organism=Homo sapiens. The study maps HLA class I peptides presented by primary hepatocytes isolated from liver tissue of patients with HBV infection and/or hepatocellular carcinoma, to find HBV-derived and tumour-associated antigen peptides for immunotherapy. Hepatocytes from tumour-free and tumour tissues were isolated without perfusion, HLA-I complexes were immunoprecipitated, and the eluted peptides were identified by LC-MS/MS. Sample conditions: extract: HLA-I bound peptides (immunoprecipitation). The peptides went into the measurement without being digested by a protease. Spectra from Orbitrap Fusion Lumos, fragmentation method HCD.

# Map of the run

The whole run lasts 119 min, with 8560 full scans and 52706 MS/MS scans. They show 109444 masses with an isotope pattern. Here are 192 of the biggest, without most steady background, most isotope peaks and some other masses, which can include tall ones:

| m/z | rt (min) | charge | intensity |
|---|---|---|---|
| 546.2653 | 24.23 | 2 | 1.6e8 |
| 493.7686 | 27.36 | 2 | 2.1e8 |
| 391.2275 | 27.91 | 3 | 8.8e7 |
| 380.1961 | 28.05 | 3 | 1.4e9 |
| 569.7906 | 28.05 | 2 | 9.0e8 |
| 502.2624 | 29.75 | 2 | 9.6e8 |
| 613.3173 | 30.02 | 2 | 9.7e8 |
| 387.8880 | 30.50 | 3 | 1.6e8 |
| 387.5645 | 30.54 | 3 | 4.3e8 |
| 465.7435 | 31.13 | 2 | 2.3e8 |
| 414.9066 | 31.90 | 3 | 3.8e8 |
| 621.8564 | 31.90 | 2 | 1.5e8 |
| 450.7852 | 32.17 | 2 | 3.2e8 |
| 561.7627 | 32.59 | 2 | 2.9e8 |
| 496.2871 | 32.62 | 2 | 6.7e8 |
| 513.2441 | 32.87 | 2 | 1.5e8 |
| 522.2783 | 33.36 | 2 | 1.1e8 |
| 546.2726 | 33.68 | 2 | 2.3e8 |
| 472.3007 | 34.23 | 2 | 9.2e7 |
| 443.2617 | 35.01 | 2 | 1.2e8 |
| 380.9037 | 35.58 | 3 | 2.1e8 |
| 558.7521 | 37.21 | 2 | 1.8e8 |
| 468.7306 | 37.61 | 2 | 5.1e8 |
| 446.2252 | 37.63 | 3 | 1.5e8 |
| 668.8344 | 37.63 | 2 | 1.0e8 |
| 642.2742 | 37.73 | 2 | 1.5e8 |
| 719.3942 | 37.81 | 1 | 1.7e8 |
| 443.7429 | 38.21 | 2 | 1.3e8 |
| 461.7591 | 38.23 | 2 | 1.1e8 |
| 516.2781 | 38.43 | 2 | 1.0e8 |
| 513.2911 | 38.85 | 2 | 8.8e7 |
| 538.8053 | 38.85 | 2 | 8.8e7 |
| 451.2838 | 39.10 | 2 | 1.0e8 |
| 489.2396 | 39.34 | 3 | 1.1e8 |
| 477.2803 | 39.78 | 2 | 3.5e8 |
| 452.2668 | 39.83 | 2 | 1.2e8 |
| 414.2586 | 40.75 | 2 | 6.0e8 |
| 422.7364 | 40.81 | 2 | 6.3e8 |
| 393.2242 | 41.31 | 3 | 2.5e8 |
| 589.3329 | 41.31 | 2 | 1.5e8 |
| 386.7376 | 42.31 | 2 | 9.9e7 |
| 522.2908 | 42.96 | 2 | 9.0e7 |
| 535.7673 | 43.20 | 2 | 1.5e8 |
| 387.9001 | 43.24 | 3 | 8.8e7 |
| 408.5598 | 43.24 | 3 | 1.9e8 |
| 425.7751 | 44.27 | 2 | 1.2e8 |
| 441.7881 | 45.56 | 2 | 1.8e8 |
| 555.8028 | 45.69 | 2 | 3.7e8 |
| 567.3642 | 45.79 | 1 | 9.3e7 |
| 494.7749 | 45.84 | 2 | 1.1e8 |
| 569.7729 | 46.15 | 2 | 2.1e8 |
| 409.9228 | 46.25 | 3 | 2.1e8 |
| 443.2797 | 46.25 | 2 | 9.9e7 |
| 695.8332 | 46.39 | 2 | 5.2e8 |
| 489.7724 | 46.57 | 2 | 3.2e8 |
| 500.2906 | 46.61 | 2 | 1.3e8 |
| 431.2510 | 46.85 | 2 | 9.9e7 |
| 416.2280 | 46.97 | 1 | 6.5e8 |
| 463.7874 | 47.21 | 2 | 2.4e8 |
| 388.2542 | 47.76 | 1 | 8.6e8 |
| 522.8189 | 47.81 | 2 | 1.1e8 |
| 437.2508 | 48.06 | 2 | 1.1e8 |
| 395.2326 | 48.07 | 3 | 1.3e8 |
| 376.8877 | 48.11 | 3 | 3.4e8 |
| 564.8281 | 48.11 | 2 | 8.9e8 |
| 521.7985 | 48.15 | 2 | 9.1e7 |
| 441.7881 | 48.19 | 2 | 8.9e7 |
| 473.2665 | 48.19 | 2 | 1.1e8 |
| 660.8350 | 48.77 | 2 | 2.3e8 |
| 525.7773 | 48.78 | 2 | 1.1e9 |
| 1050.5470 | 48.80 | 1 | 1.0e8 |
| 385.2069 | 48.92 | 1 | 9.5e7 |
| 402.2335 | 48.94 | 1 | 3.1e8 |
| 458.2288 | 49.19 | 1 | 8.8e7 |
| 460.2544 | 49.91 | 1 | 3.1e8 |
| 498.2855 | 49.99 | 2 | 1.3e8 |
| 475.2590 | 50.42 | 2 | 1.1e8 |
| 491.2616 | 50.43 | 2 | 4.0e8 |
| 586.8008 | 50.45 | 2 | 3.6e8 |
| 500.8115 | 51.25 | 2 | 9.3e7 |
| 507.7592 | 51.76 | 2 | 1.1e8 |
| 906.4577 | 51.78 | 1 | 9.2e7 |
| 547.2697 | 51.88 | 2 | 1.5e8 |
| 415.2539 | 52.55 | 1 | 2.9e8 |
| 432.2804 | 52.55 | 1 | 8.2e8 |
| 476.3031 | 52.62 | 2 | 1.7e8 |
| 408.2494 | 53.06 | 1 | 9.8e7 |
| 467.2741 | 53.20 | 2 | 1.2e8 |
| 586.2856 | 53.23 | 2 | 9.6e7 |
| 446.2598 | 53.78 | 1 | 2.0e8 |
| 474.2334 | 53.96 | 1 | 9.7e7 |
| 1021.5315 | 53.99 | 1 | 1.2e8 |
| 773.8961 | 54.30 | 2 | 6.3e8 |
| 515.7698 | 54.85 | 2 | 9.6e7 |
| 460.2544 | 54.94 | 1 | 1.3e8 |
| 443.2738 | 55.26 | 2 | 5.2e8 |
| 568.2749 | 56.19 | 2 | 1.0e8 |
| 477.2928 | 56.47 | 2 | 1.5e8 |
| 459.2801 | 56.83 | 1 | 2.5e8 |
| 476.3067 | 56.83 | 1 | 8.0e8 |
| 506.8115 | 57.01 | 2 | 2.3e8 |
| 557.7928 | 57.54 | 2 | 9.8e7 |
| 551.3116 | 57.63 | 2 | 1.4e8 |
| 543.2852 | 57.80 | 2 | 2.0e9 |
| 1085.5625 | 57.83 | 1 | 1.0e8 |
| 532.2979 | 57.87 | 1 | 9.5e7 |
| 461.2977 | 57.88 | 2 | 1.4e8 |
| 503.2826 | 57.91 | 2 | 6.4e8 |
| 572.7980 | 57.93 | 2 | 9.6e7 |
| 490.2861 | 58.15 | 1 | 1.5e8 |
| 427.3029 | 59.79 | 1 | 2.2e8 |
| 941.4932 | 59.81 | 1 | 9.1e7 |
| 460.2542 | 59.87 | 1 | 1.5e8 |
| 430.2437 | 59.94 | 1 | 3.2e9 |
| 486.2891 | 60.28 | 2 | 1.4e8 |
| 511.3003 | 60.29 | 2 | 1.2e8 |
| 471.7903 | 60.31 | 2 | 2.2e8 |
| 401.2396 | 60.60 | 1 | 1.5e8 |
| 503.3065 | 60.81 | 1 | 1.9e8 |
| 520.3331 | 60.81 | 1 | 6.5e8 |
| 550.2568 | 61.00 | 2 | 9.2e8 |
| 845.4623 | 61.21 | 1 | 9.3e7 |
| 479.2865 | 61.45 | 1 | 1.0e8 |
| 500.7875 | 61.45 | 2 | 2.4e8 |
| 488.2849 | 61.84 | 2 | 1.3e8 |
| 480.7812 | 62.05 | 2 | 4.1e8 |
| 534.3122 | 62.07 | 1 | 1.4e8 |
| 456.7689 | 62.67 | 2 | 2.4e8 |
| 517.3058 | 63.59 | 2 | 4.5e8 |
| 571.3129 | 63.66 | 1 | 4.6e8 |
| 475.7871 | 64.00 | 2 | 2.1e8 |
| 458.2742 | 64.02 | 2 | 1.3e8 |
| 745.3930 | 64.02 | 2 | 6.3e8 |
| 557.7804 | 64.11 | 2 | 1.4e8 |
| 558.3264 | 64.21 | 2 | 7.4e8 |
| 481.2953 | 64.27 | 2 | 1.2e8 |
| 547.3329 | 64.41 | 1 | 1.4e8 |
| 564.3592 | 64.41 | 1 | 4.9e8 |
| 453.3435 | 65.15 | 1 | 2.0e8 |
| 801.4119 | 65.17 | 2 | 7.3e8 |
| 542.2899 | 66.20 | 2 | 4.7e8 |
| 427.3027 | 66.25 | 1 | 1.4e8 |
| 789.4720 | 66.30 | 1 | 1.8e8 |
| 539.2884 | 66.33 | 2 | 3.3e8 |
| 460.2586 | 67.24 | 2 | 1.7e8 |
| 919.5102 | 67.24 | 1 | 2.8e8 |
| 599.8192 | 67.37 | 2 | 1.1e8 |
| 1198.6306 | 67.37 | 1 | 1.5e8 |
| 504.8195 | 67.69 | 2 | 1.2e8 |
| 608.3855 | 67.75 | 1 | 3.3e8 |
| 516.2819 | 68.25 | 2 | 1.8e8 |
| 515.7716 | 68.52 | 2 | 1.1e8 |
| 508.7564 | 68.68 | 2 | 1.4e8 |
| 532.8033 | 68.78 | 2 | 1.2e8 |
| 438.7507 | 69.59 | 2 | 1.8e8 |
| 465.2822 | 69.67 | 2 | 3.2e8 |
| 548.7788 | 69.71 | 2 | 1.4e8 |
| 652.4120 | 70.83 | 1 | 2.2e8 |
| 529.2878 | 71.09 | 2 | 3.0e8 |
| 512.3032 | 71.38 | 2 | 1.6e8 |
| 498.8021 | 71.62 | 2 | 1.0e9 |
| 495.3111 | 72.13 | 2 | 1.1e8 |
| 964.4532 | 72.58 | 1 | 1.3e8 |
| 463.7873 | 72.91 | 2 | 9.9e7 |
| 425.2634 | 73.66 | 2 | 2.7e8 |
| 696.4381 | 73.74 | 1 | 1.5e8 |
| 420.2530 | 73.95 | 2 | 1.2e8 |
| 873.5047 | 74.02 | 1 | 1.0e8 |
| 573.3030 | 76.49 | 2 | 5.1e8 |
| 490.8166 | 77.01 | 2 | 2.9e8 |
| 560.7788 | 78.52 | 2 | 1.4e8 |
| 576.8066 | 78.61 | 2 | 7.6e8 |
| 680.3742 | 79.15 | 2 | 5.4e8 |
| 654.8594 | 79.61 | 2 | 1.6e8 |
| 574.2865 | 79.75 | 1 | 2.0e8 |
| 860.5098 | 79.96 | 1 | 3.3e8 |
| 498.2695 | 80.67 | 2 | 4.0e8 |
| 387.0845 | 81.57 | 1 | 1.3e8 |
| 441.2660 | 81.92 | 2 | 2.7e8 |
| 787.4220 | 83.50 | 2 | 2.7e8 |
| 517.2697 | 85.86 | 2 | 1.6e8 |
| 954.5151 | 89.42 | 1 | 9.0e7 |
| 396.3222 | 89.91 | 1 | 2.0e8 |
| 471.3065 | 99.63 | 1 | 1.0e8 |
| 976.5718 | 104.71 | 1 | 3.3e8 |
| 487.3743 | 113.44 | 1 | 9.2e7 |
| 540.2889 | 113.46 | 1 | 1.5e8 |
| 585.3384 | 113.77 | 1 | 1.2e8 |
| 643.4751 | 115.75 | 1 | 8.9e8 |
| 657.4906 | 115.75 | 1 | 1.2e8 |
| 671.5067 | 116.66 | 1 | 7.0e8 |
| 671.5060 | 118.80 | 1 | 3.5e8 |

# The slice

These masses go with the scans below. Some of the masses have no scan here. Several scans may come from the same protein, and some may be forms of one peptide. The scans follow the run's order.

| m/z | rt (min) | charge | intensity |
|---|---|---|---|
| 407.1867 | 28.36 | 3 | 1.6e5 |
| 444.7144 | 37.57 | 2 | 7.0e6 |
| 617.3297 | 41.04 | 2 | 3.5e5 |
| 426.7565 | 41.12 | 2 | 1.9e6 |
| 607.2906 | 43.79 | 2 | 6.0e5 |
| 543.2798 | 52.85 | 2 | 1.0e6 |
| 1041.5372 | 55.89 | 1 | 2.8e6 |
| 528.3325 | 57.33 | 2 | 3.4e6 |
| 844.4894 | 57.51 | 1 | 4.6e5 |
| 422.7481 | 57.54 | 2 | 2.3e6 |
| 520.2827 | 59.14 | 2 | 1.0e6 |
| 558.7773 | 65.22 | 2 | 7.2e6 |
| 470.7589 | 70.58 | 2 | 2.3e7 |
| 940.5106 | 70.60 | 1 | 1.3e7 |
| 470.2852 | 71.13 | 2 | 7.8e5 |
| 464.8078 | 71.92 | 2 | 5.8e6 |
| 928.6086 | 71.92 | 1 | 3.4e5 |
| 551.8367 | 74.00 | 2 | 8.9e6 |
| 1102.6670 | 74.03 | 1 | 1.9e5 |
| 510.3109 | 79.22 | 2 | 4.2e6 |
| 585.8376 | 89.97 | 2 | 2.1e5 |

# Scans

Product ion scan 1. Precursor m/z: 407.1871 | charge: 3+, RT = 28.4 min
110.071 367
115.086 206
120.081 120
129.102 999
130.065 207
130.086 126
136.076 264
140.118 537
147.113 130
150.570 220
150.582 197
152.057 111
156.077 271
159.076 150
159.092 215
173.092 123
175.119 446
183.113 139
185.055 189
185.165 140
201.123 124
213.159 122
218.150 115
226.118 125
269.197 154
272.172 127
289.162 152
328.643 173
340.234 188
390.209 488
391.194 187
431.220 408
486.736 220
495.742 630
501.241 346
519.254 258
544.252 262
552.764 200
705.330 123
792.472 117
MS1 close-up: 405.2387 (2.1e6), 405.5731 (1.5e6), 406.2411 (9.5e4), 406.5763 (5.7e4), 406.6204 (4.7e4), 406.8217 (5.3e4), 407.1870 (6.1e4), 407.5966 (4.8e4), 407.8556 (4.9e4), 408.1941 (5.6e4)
What each peak is:
y1	175.119
y2	289.162
y3	390.209
y4	519.254
y5	705.330
y6++	431.220
y7++	495.742
y8++	552.764
y4-H2O	501.241
y7-H2O++	486.736
y8-NH3++	544.252
W immonium	159.092
Best hit: DNERWETNR
Conf.: 0.99

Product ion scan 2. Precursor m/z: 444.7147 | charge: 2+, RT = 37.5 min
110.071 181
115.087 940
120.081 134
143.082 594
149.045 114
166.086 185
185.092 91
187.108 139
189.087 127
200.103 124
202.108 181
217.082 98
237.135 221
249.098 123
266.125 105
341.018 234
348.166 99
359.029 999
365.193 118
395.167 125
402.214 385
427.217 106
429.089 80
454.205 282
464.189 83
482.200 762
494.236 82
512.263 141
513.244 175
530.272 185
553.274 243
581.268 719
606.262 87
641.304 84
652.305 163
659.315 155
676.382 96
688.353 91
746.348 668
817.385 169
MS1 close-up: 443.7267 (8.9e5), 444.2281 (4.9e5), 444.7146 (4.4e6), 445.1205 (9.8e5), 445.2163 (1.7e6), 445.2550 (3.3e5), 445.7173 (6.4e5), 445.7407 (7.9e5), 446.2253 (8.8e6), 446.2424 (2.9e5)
What each peak is:
y1	166.086
y3	402.214
y4	530.272
y5	659.315
y6	746.348
y7	817.385
b2	143.082
y4-H2O	512.263
y4-NH3	513.244
y5-H2O	641.304
b6-H2O	606.262
a2	115.087
int. SE-CO	189.087
int. SE	217.082
int. HV	237.135
int. QH	266.125
int. QHV	365.193
int. EQH	395.167
int. SEQH	482.200
int. EQHV	494.236
H immonium	110.071
F immonium	120.081
Best hit: AASEQHVF
Conf.: 0.99

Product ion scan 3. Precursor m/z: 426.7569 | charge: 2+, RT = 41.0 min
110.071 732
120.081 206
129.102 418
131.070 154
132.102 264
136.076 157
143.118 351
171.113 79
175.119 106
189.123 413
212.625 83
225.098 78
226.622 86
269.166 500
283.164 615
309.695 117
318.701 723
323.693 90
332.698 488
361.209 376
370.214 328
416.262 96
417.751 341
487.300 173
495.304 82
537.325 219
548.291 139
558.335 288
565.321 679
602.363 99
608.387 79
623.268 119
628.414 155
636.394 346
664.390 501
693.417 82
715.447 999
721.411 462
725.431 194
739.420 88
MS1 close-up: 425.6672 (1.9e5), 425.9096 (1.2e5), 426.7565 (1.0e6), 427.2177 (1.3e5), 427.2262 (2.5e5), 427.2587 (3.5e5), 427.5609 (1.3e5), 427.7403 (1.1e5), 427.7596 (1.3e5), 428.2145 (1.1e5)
What each peak is:
y1	132.102
y2	189.123
y6	628.414
y7	715.447
b2	225.098
b4++	226.622
b5	565.321
b5++	283.164
b6	664.390
b6++	332.698
b7	721.411
b7++	361.209
y2-H2O	171.113
b5-NH3	548.291
b6-H2O++	323.693
a5	537.325
a6	636.394
a7	693.417
p-H2O++	417.751
H immonium	110.071
Best hit: HSRALVGI
Conf.: 0.99

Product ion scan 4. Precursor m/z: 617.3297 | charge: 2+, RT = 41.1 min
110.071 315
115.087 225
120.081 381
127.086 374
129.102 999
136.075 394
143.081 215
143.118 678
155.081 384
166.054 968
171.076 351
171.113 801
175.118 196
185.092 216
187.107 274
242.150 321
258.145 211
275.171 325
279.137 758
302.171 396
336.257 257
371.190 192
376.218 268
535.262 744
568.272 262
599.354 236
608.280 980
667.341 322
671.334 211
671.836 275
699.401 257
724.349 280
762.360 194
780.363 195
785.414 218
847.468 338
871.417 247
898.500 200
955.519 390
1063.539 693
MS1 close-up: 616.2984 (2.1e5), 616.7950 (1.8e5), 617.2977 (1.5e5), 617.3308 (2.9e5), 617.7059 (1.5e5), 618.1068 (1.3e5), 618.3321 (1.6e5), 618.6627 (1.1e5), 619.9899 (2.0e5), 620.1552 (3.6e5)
What each peak is:
y1	166.054
y2	279.137
y4	535.262
y7	847.468
y9	1063.539
b2	171.113
b3	258.145
b7	699.401
b9	955.519
a2	143.118
Best hit: VASEAKIQQLM(ox)
Conf.: 0.99

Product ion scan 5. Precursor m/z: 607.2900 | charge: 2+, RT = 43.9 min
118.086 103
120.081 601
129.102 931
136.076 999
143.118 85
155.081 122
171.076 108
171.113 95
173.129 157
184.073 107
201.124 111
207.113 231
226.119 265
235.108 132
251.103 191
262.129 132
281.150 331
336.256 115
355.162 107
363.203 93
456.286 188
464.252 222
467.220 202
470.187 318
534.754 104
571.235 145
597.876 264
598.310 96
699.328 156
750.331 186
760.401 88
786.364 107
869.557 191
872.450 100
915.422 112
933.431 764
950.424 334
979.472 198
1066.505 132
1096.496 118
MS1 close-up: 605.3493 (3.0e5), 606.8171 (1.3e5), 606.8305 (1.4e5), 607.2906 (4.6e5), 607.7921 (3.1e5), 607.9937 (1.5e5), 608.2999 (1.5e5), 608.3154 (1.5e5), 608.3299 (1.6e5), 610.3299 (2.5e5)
What each peak is:
y1	118.086
y2	281.150
y6	750.331
y8	979.472
y9	1066.505
b2	235.108
b3	363.203
b4	464.252
b8	933.431
b8++	467.220
b9	1096.496
b8-H2O	915.422
a2	207.113
int. PQ	226.119
int. PQE	355.162
int. PQED	470.187
F immonium	120.081
Y immonium	136.076
Best hit: FSKTPQEDYV
Conf.: 0.99

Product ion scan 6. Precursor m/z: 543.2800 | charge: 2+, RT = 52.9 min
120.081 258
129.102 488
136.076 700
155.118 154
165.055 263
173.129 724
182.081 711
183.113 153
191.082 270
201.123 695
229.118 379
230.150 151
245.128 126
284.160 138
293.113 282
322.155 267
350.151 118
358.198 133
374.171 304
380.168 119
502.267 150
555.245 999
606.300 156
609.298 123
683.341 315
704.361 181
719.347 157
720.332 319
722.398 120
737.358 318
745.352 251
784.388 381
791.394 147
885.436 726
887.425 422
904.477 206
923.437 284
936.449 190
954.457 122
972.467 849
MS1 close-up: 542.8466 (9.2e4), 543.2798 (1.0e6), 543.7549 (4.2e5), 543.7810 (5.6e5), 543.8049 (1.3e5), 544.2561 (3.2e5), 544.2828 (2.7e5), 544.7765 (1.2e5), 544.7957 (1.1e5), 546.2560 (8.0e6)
What each peak is:
y1	182.081
y4	555.245
y5	683.341
y6	784.388
y7	885.436
y8	972.467
b2	201.123
b8	904.477
y2-H2O	293.113
y8-H2O	954.457
b2-H2O	183.113
b3-H2O	284.160
a2	173.129
int. TK	230.150
int. PF	245.128
int. PFE	374.171
int. KPFE	502.267
F immonium	120.081
Y immonium	136.076
Best hit: LSTTKPFEY
Conf.: 0.99
Likely co-fragmented peptide: YWQNHPEL, 2+, precursor 543.75. Ions: b2 350.151, y3 358.198, y5 609.298, y6 737.358, y7 923.437

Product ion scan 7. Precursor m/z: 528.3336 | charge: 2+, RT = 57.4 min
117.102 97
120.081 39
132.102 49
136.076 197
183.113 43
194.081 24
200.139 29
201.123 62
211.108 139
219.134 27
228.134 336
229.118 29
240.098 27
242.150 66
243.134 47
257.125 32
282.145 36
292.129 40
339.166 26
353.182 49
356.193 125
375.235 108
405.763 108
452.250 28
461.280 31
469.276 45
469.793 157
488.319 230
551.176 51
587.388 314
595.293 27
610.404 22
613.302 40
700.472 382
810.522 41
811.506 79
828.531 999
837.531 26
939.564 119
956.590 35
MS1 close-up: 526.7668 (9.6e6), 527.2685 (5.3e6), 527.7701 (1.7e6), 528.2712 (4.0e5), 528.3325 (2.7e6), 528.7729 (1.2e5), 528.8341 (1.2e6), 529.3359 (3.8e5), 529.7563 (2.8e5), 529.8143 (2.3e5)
What each peak is:
y2	219.134
y3	375.235
y4	488.319
y5	587.388
y6	700.472
y7	828.531
y8	956.590
b2	228.134
b3	356.193
b4	469.276
b7	837.531
b8++	469.793
y2-H2O	201.123
y7-H2O	810.522
y7-NH3	811.506
y7-H2O++	405.763
y8-NH3	939.564
b2-NH3	211.108
b3-NH3	339.166
b4-NH3	452.250
b8-NH3++	461.280
a2	200.139
int. QL	242.150
int. QQ	257.125
Best hit: VQQLVLRTV
Conf.: 0.99

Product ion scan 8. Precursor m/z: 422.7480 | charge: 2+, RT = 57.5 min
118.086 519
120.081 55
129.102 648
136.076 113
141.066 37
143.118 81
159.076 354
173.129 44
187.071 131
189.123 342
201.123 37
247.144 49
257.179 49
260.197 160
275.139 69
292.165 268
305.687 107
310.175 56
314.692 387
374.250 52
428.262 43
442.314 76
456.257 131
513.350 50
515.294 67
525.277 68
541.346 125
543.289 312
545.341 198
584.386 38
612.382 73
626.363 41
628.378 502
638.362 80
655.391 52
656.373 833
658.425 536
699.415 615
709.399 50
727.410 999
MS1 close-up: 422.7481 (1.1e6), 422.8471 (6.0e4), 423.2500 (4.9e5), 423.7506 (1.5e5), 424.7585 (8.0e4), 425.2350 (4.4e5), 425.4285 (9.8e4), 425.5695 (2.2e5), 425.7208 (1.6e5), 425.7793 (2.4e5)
What each peak is:
y1	118.086
y2	189.123
y5	545.341
y6	658.425
b2	187.071
b4	456.257
b5	543.289
b6	656.373
b7	727.410
b5-H2O	525.277
b6-H2O	638.362
b7-H2O	709.399
a2	159.076
a4	428.262
a5	515.294
a6	628.378
a7	699.415
int. SL-CO	173.129
int. SL	201.123
Best hit: DALRSLAV
Conf.: 0.99

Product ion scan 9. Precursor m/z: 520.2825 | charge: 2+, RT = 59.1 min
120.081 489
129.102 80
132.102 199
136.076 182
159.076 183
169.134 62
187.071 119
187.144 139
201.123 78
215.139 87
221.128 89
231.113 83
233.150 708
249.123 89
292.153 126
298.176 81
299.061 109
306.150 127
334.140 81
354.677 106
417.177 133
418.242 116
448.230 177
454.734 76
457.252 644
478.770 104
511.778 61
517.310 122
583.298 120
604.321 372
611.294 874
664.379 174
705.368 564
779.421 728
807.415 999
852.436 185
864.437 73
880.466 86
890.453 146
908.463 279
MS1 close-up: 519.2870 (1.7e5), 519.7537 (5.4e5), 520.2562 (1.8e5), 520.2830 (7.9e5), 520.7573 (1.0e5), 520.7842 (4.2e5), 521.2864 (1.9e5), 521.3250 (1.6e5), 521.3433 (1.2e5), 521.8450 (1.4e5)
What each peak is:
y1	132.102
y2	233.150
b3	448.230
b4	611.294
b4++	306.150
b5++	354.677
b6	807.415
b7	908.463
b7++	454.734
y2-H2O	215.139
b7-H2O	890.453
a4	583.298
a6	779.421
a7	880.466
int. VT	201.123
int. PVT	298.176
Y immonium	136.076
Best hit: RQYYPVTI
Conf.: 0.99

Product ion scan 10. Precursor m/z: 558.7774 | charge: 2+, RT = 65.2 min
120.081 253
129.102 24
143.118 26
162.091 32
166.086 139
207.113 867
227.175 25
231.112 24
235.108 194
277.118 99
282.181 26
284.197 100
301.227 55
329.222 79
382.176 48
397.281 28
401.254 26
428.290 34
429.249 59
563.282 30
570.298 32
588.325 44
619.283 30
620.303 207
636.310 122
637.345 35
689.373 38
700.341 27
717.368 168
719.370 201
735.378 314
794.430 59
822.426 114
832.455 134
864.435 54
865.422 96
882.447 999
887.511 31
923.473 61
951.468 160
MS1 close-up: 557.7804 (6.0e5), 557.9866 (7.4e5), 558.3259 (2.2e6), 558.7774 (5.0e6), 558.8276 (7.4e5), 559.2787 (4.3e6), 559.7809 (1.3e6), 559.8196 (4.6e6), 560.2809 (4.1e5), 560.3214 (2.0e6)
What each peak is:
y1	166.086
y5	636.310
y6	735.378
y7	882.447
b2	235.108
b3	382.176
b5	637.345
b7	822.426
b8	951.468
y2-H2O	277.118
y5-NH3	619.283
y6-H2O	717.368
y7-H2O	864.435
y7-NH3	865.422
a2	207.113
a7	794.430
a8	923.473
F immonium	120.081
Best hit: SFFVRGQEF
Conf.: 0.99

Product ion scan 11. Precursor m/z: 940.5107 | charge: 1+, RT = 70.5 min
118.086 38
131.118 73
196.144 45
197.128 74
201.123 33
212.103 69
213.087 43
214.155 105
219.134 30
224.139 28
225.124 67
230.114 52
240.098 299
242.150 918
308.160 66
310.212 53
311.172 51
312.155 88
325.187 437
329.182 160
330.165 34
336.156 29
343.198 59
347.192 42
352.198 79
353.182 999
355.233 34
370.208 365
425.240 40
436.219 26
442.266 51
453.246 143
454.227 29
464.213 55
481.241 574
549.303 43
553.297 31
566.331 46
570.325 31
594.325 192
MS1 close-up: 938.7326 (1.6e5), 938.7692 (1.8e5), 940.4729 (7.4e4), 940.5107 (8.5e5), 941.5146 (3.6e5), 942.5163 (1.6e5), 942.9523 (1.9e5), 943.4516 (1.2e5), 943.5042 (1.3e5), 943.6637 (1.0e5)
What each peak is:
y1	118.086
y2	219.134
y3	347.192
b2	240.098
b3	353.182
b4	481.241
b5	594.325
y2-H2O	201.123
y3-H2O	329.182
y4-H2O	442.266
y5-H2O	570.325
b4-NH3	464.213
a2	212.103
a3	325.187
a4	453.246
a5	566.331
int. QI-CO	214.155
int. QT	230.114
int. QI	242.150
int. IQT	343.198
int. IQI	355.233
int. QIQ	370.208
Best hit: (pyro)-QQIQIQTV
Conf.: 0.99

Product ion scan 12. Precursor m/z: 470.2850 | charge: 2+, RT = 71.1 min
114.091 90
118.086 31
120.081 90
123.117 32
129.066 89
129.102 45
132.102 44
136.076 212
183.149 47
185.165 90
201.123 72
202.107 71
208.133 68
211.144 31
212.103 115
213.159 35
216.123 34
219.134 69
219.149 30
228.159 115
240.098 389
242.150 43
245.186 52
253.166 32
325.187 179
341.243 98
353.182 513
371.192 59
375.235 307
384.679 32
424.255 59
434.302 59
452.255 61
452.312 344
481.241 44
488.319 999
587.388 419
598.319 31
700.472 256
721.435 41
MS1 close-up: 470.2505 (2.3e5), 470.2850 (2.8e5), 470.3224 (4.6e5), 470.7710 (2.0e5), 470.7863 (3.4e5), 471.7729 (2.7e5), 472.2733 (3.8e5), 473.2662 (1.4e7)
Against scan 7, this peptide measures about 116.10 Da lighter. Shared peaks include that scan's y2, y3, y4, y5 and y6. Shifted by that mass: scan 7's b3 to 240.098 (b2 here), b4 to 353.182 (b3 here), b7 to 721.435 (b6 here).
What each peak is:
y1	118.086
y2	219.134
y3	375.235
y4	488.319
y5	587.388
y6	700.472
b2	240.098
b3	353.182
b6	721.435
y2-H2O	201.123
a2	212.103
a3	325.187
int. LV-CO	185.165
int. LV	213.159
int. QL	242.150
Best hit: (pyro)-QQLVLRTV
Conf.: 0.99

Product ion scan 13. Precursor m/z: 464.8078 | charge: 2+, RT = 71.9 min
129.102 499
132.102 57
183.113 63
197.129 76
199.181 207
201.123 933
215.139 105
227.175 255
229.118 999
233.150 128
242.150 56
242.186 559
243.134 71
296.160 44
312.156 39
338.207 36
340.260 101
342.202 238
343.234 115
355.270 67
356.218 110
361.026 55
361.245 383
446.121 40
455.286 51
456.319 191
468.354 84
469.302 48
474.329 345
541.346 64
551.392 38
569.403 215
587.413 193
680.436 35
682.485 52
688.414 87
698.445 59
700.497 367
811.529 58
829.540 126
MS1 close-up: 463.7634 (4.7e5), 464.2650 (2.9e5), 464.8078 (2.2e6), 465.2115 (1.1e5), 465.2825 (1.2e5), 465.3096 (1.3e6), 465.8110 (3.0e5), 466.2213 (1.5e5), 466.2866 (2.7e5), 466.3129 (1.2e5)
What each peak is:
y1	132.102
y2	233.150
y3	361.245
y4	474.329
y5	587.413
y6	700.497
y7	829.540
b2	229.118
b3	342.202
b4	455.286
y2-H2O	215.139
y3-H2O	343.234
y4-H2O	456.319
y5-H2O	569.403
y6-H2O	682.485
y7-H2O	811.529
a2	201.123
int. LI-CO	199.181
int. LI	227.175
int. LK	242.186
int. EL	243.134
int. ELI-H2O	338.207
int. LIL	340.260
int. ILK	355.270
int. ELI	356.218
int. LILK	468.354
int. ELIL	469.302
Best hit: VELILKTI
Conf.: 0.99

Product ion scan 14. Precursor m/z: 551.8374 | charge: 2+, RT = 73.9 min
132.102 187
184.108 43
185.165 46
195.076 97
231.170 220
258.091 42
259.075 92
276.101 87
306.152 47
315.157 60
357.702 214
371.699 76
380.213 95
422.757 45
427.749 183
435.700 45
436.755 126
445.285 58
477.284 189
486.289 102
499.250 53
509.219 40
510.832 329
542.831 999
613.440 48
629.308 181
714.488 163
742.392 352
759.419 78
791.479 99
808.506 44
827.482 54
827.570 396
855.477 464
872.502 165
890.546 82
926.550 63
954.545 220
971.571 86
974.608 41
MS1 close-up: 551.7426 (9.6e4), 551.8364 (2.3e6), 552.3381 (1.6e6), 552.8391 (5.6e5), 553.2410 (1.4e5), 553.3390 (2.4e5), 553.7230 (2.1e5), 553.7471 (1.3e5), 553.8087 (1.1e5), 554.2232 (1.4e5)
What each peak is:
y1	132.102
y2	231.170
y5	613.440
y6	714.488
y7	827.570
y8	974.608
b2	276.101
b6	759.419
b6++	380.213
b7	872.502
b7++	436.755
b8	971.571
b8++	486.289
b2-H2O	258.091
b2-NH3	259.075
b5-NH3	629.308
b5-NH3++	315.157
b6-NH3	742.392
b6-NH3++	371.699
b7-CH4SO	808.506
b7-NH3	855.477
b7-H2O++	427.749
b8-NH3	954.545
b8-H2O++	477.284
p-H2O++	542.831
Best hit: QM(ox)LTRILVI
Conf.: 0.99

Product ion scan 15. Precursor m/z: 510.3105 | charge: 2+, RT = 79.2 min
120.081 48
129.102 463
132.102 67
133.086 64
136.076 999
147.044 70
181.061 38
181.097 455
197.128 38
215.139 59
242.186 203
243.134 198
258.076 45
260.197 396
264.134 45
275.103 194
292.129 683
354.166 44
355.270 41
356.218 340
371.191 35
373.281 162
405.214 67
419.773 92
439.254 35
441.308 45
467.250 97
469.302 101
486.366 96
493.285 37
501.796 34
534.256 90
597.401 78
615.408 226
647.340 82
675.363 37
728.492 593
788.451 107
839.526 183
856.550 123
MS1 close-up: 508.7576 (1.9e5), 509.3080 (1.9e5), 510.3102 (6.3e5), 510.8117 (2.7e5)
What each peak is:
y1	132.102
y2	260.197
y3	373.281
y4	486.366
y5	615.408
y6	728.492
y7	856.550
b2	292.129
b3	405.214
b4	534.256
b5	647.340
y2-H2O	242.186
y3-H2O	355.270
y5-H2O	597.401
y7-NH3	839.526
y7-H2O++	419.773
b2-NH3	275.103
a2	264.134
p-NH3++	501.796
int. IE-CO	215.139
int. IE	243.134
int. IEI	356.218
int. QIE	371.191
int. IEIL	469.302
Y immonium	136.076
Best hit: YQIEILKL
Conf.: 0.99

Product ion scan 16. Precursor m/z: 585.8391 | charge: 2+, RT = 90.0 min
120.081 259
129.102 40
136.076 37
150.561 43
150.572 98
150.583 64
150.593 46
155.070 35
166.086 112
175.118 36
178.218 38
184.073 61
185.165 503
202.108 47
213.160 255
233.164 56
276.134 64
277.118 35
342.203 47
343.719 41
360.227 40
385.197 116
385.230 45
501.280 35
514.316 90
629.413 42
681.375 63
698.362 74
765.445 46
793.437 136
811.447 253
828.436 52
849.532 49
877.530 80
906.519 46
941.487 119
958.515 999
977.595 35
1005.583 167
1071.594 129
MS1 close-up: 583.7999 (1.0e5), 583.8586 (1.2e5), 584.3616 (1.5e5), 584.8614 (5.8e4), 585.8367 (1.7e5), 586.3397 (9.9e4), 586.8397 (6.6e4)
What each peak is:
y1	166.086
y5	698.362
y6	811.447
y7	958.515
y8	1071.594
b2	213.160
b3	360.227
b5	629.413
b7	877.530
b8	1005.583
y2-H2O	276.134
y2-NH3	277.118
y6-H2O	793.437
y7-NH3	941.487
a2	185.165
a7	849.532
a8	977.595
F immonium	120.081
Best hit: VLFLRTFQF
Conf.: 0.99

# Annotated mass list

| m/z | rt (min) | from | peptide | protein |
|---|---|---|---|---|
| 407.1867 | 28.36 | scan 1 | DNERWETNR | DHX38 |
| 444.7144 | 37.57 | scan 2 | AASEQHVF | DHX38 |
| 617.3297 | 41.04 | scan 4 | VASEAKIQQLM(ox) | GIT2 |
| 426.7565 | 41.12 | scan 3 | HSRALVGI | RFTN1 |
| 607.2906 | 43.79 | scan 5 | FSKTPQEDYV | DHX38 |
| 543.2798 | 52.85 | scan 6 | LSTTKPFEY | IFI16 |
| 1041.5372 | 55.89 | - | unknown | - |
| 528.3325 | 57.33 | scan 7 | VQQLVLRTV | TOR3A |
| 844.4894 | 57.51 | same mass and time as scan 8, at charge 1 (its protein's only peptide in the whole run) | DALRSLAV | AMDHD1 (rests on one peptide) |
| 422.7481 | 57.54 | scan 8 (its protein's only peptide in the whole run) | DALRSLAV | AMDHD1 (rests on one peptide) |
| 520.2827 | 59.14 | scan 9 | RQYYPVTI | RFTN1 |
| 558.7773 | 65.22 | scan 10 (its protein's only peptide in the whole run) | SFFVRGQEF | SPOPL (rests on one peptide) |
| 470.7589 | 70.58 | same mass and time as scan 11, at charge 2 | (pyro)-QQIQIQTV | QRICH1 |
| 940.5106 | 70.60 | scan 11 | (pyro)-QQIQIQTV | QRICH1 |
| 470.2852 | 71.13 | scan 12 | (pyro)-QQLVLRTV | TOR3A |
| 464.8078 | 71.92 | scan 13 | VELILKTI | GIT2 |
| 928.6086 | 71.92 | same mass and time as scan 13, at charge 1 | VELILKTI | GIT2 |
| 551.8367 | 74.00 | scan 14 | QM(ox)LTRILVI | QRICH1 |
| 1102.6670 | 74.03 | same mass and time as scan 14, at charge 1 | QM(ox)LTRILVI | QRICH1 |
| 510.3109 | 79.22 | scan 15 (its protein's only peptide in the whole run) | YQIEILKL | BACE2 (rests on one peptide) |
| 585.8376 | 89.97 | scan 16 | VLFLRTFQF | GEMIN4 |

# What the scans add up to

- Scans 1, 2 and 5: 3 peptides of Pre-mRNA-splicing factor ATP-dependent RNA helicase PRP16 (DHX38, Q92620). These scans cover residues 32-39, 373-381 and 715-724 of its 1227 residues.
- Scans 3 and 9: 2 peptides of Raftlin (RFTN1, Q14699). These scans cover residues 293-300 and 543-550 of its 578 residues.
- Scans 4 and 13: 2 peptides of ARF GTPase-activating protein GIT2 (GIT2, Q14161). These scans cover residues 369-376 and 438-448 of its 759 residues.
- Scans 7 and 12: 2 peptides of Torsin-3A (TOR3A, Q9H497). These scans cover residues 140-148 of its 397 residues.
- Scans 11 and 14: 2 peptides of Transcriptional regulator QRICH1 (QRICH1, Q2TAL8). These scans cover residues 209-216 and 752-760 of its 776 residues.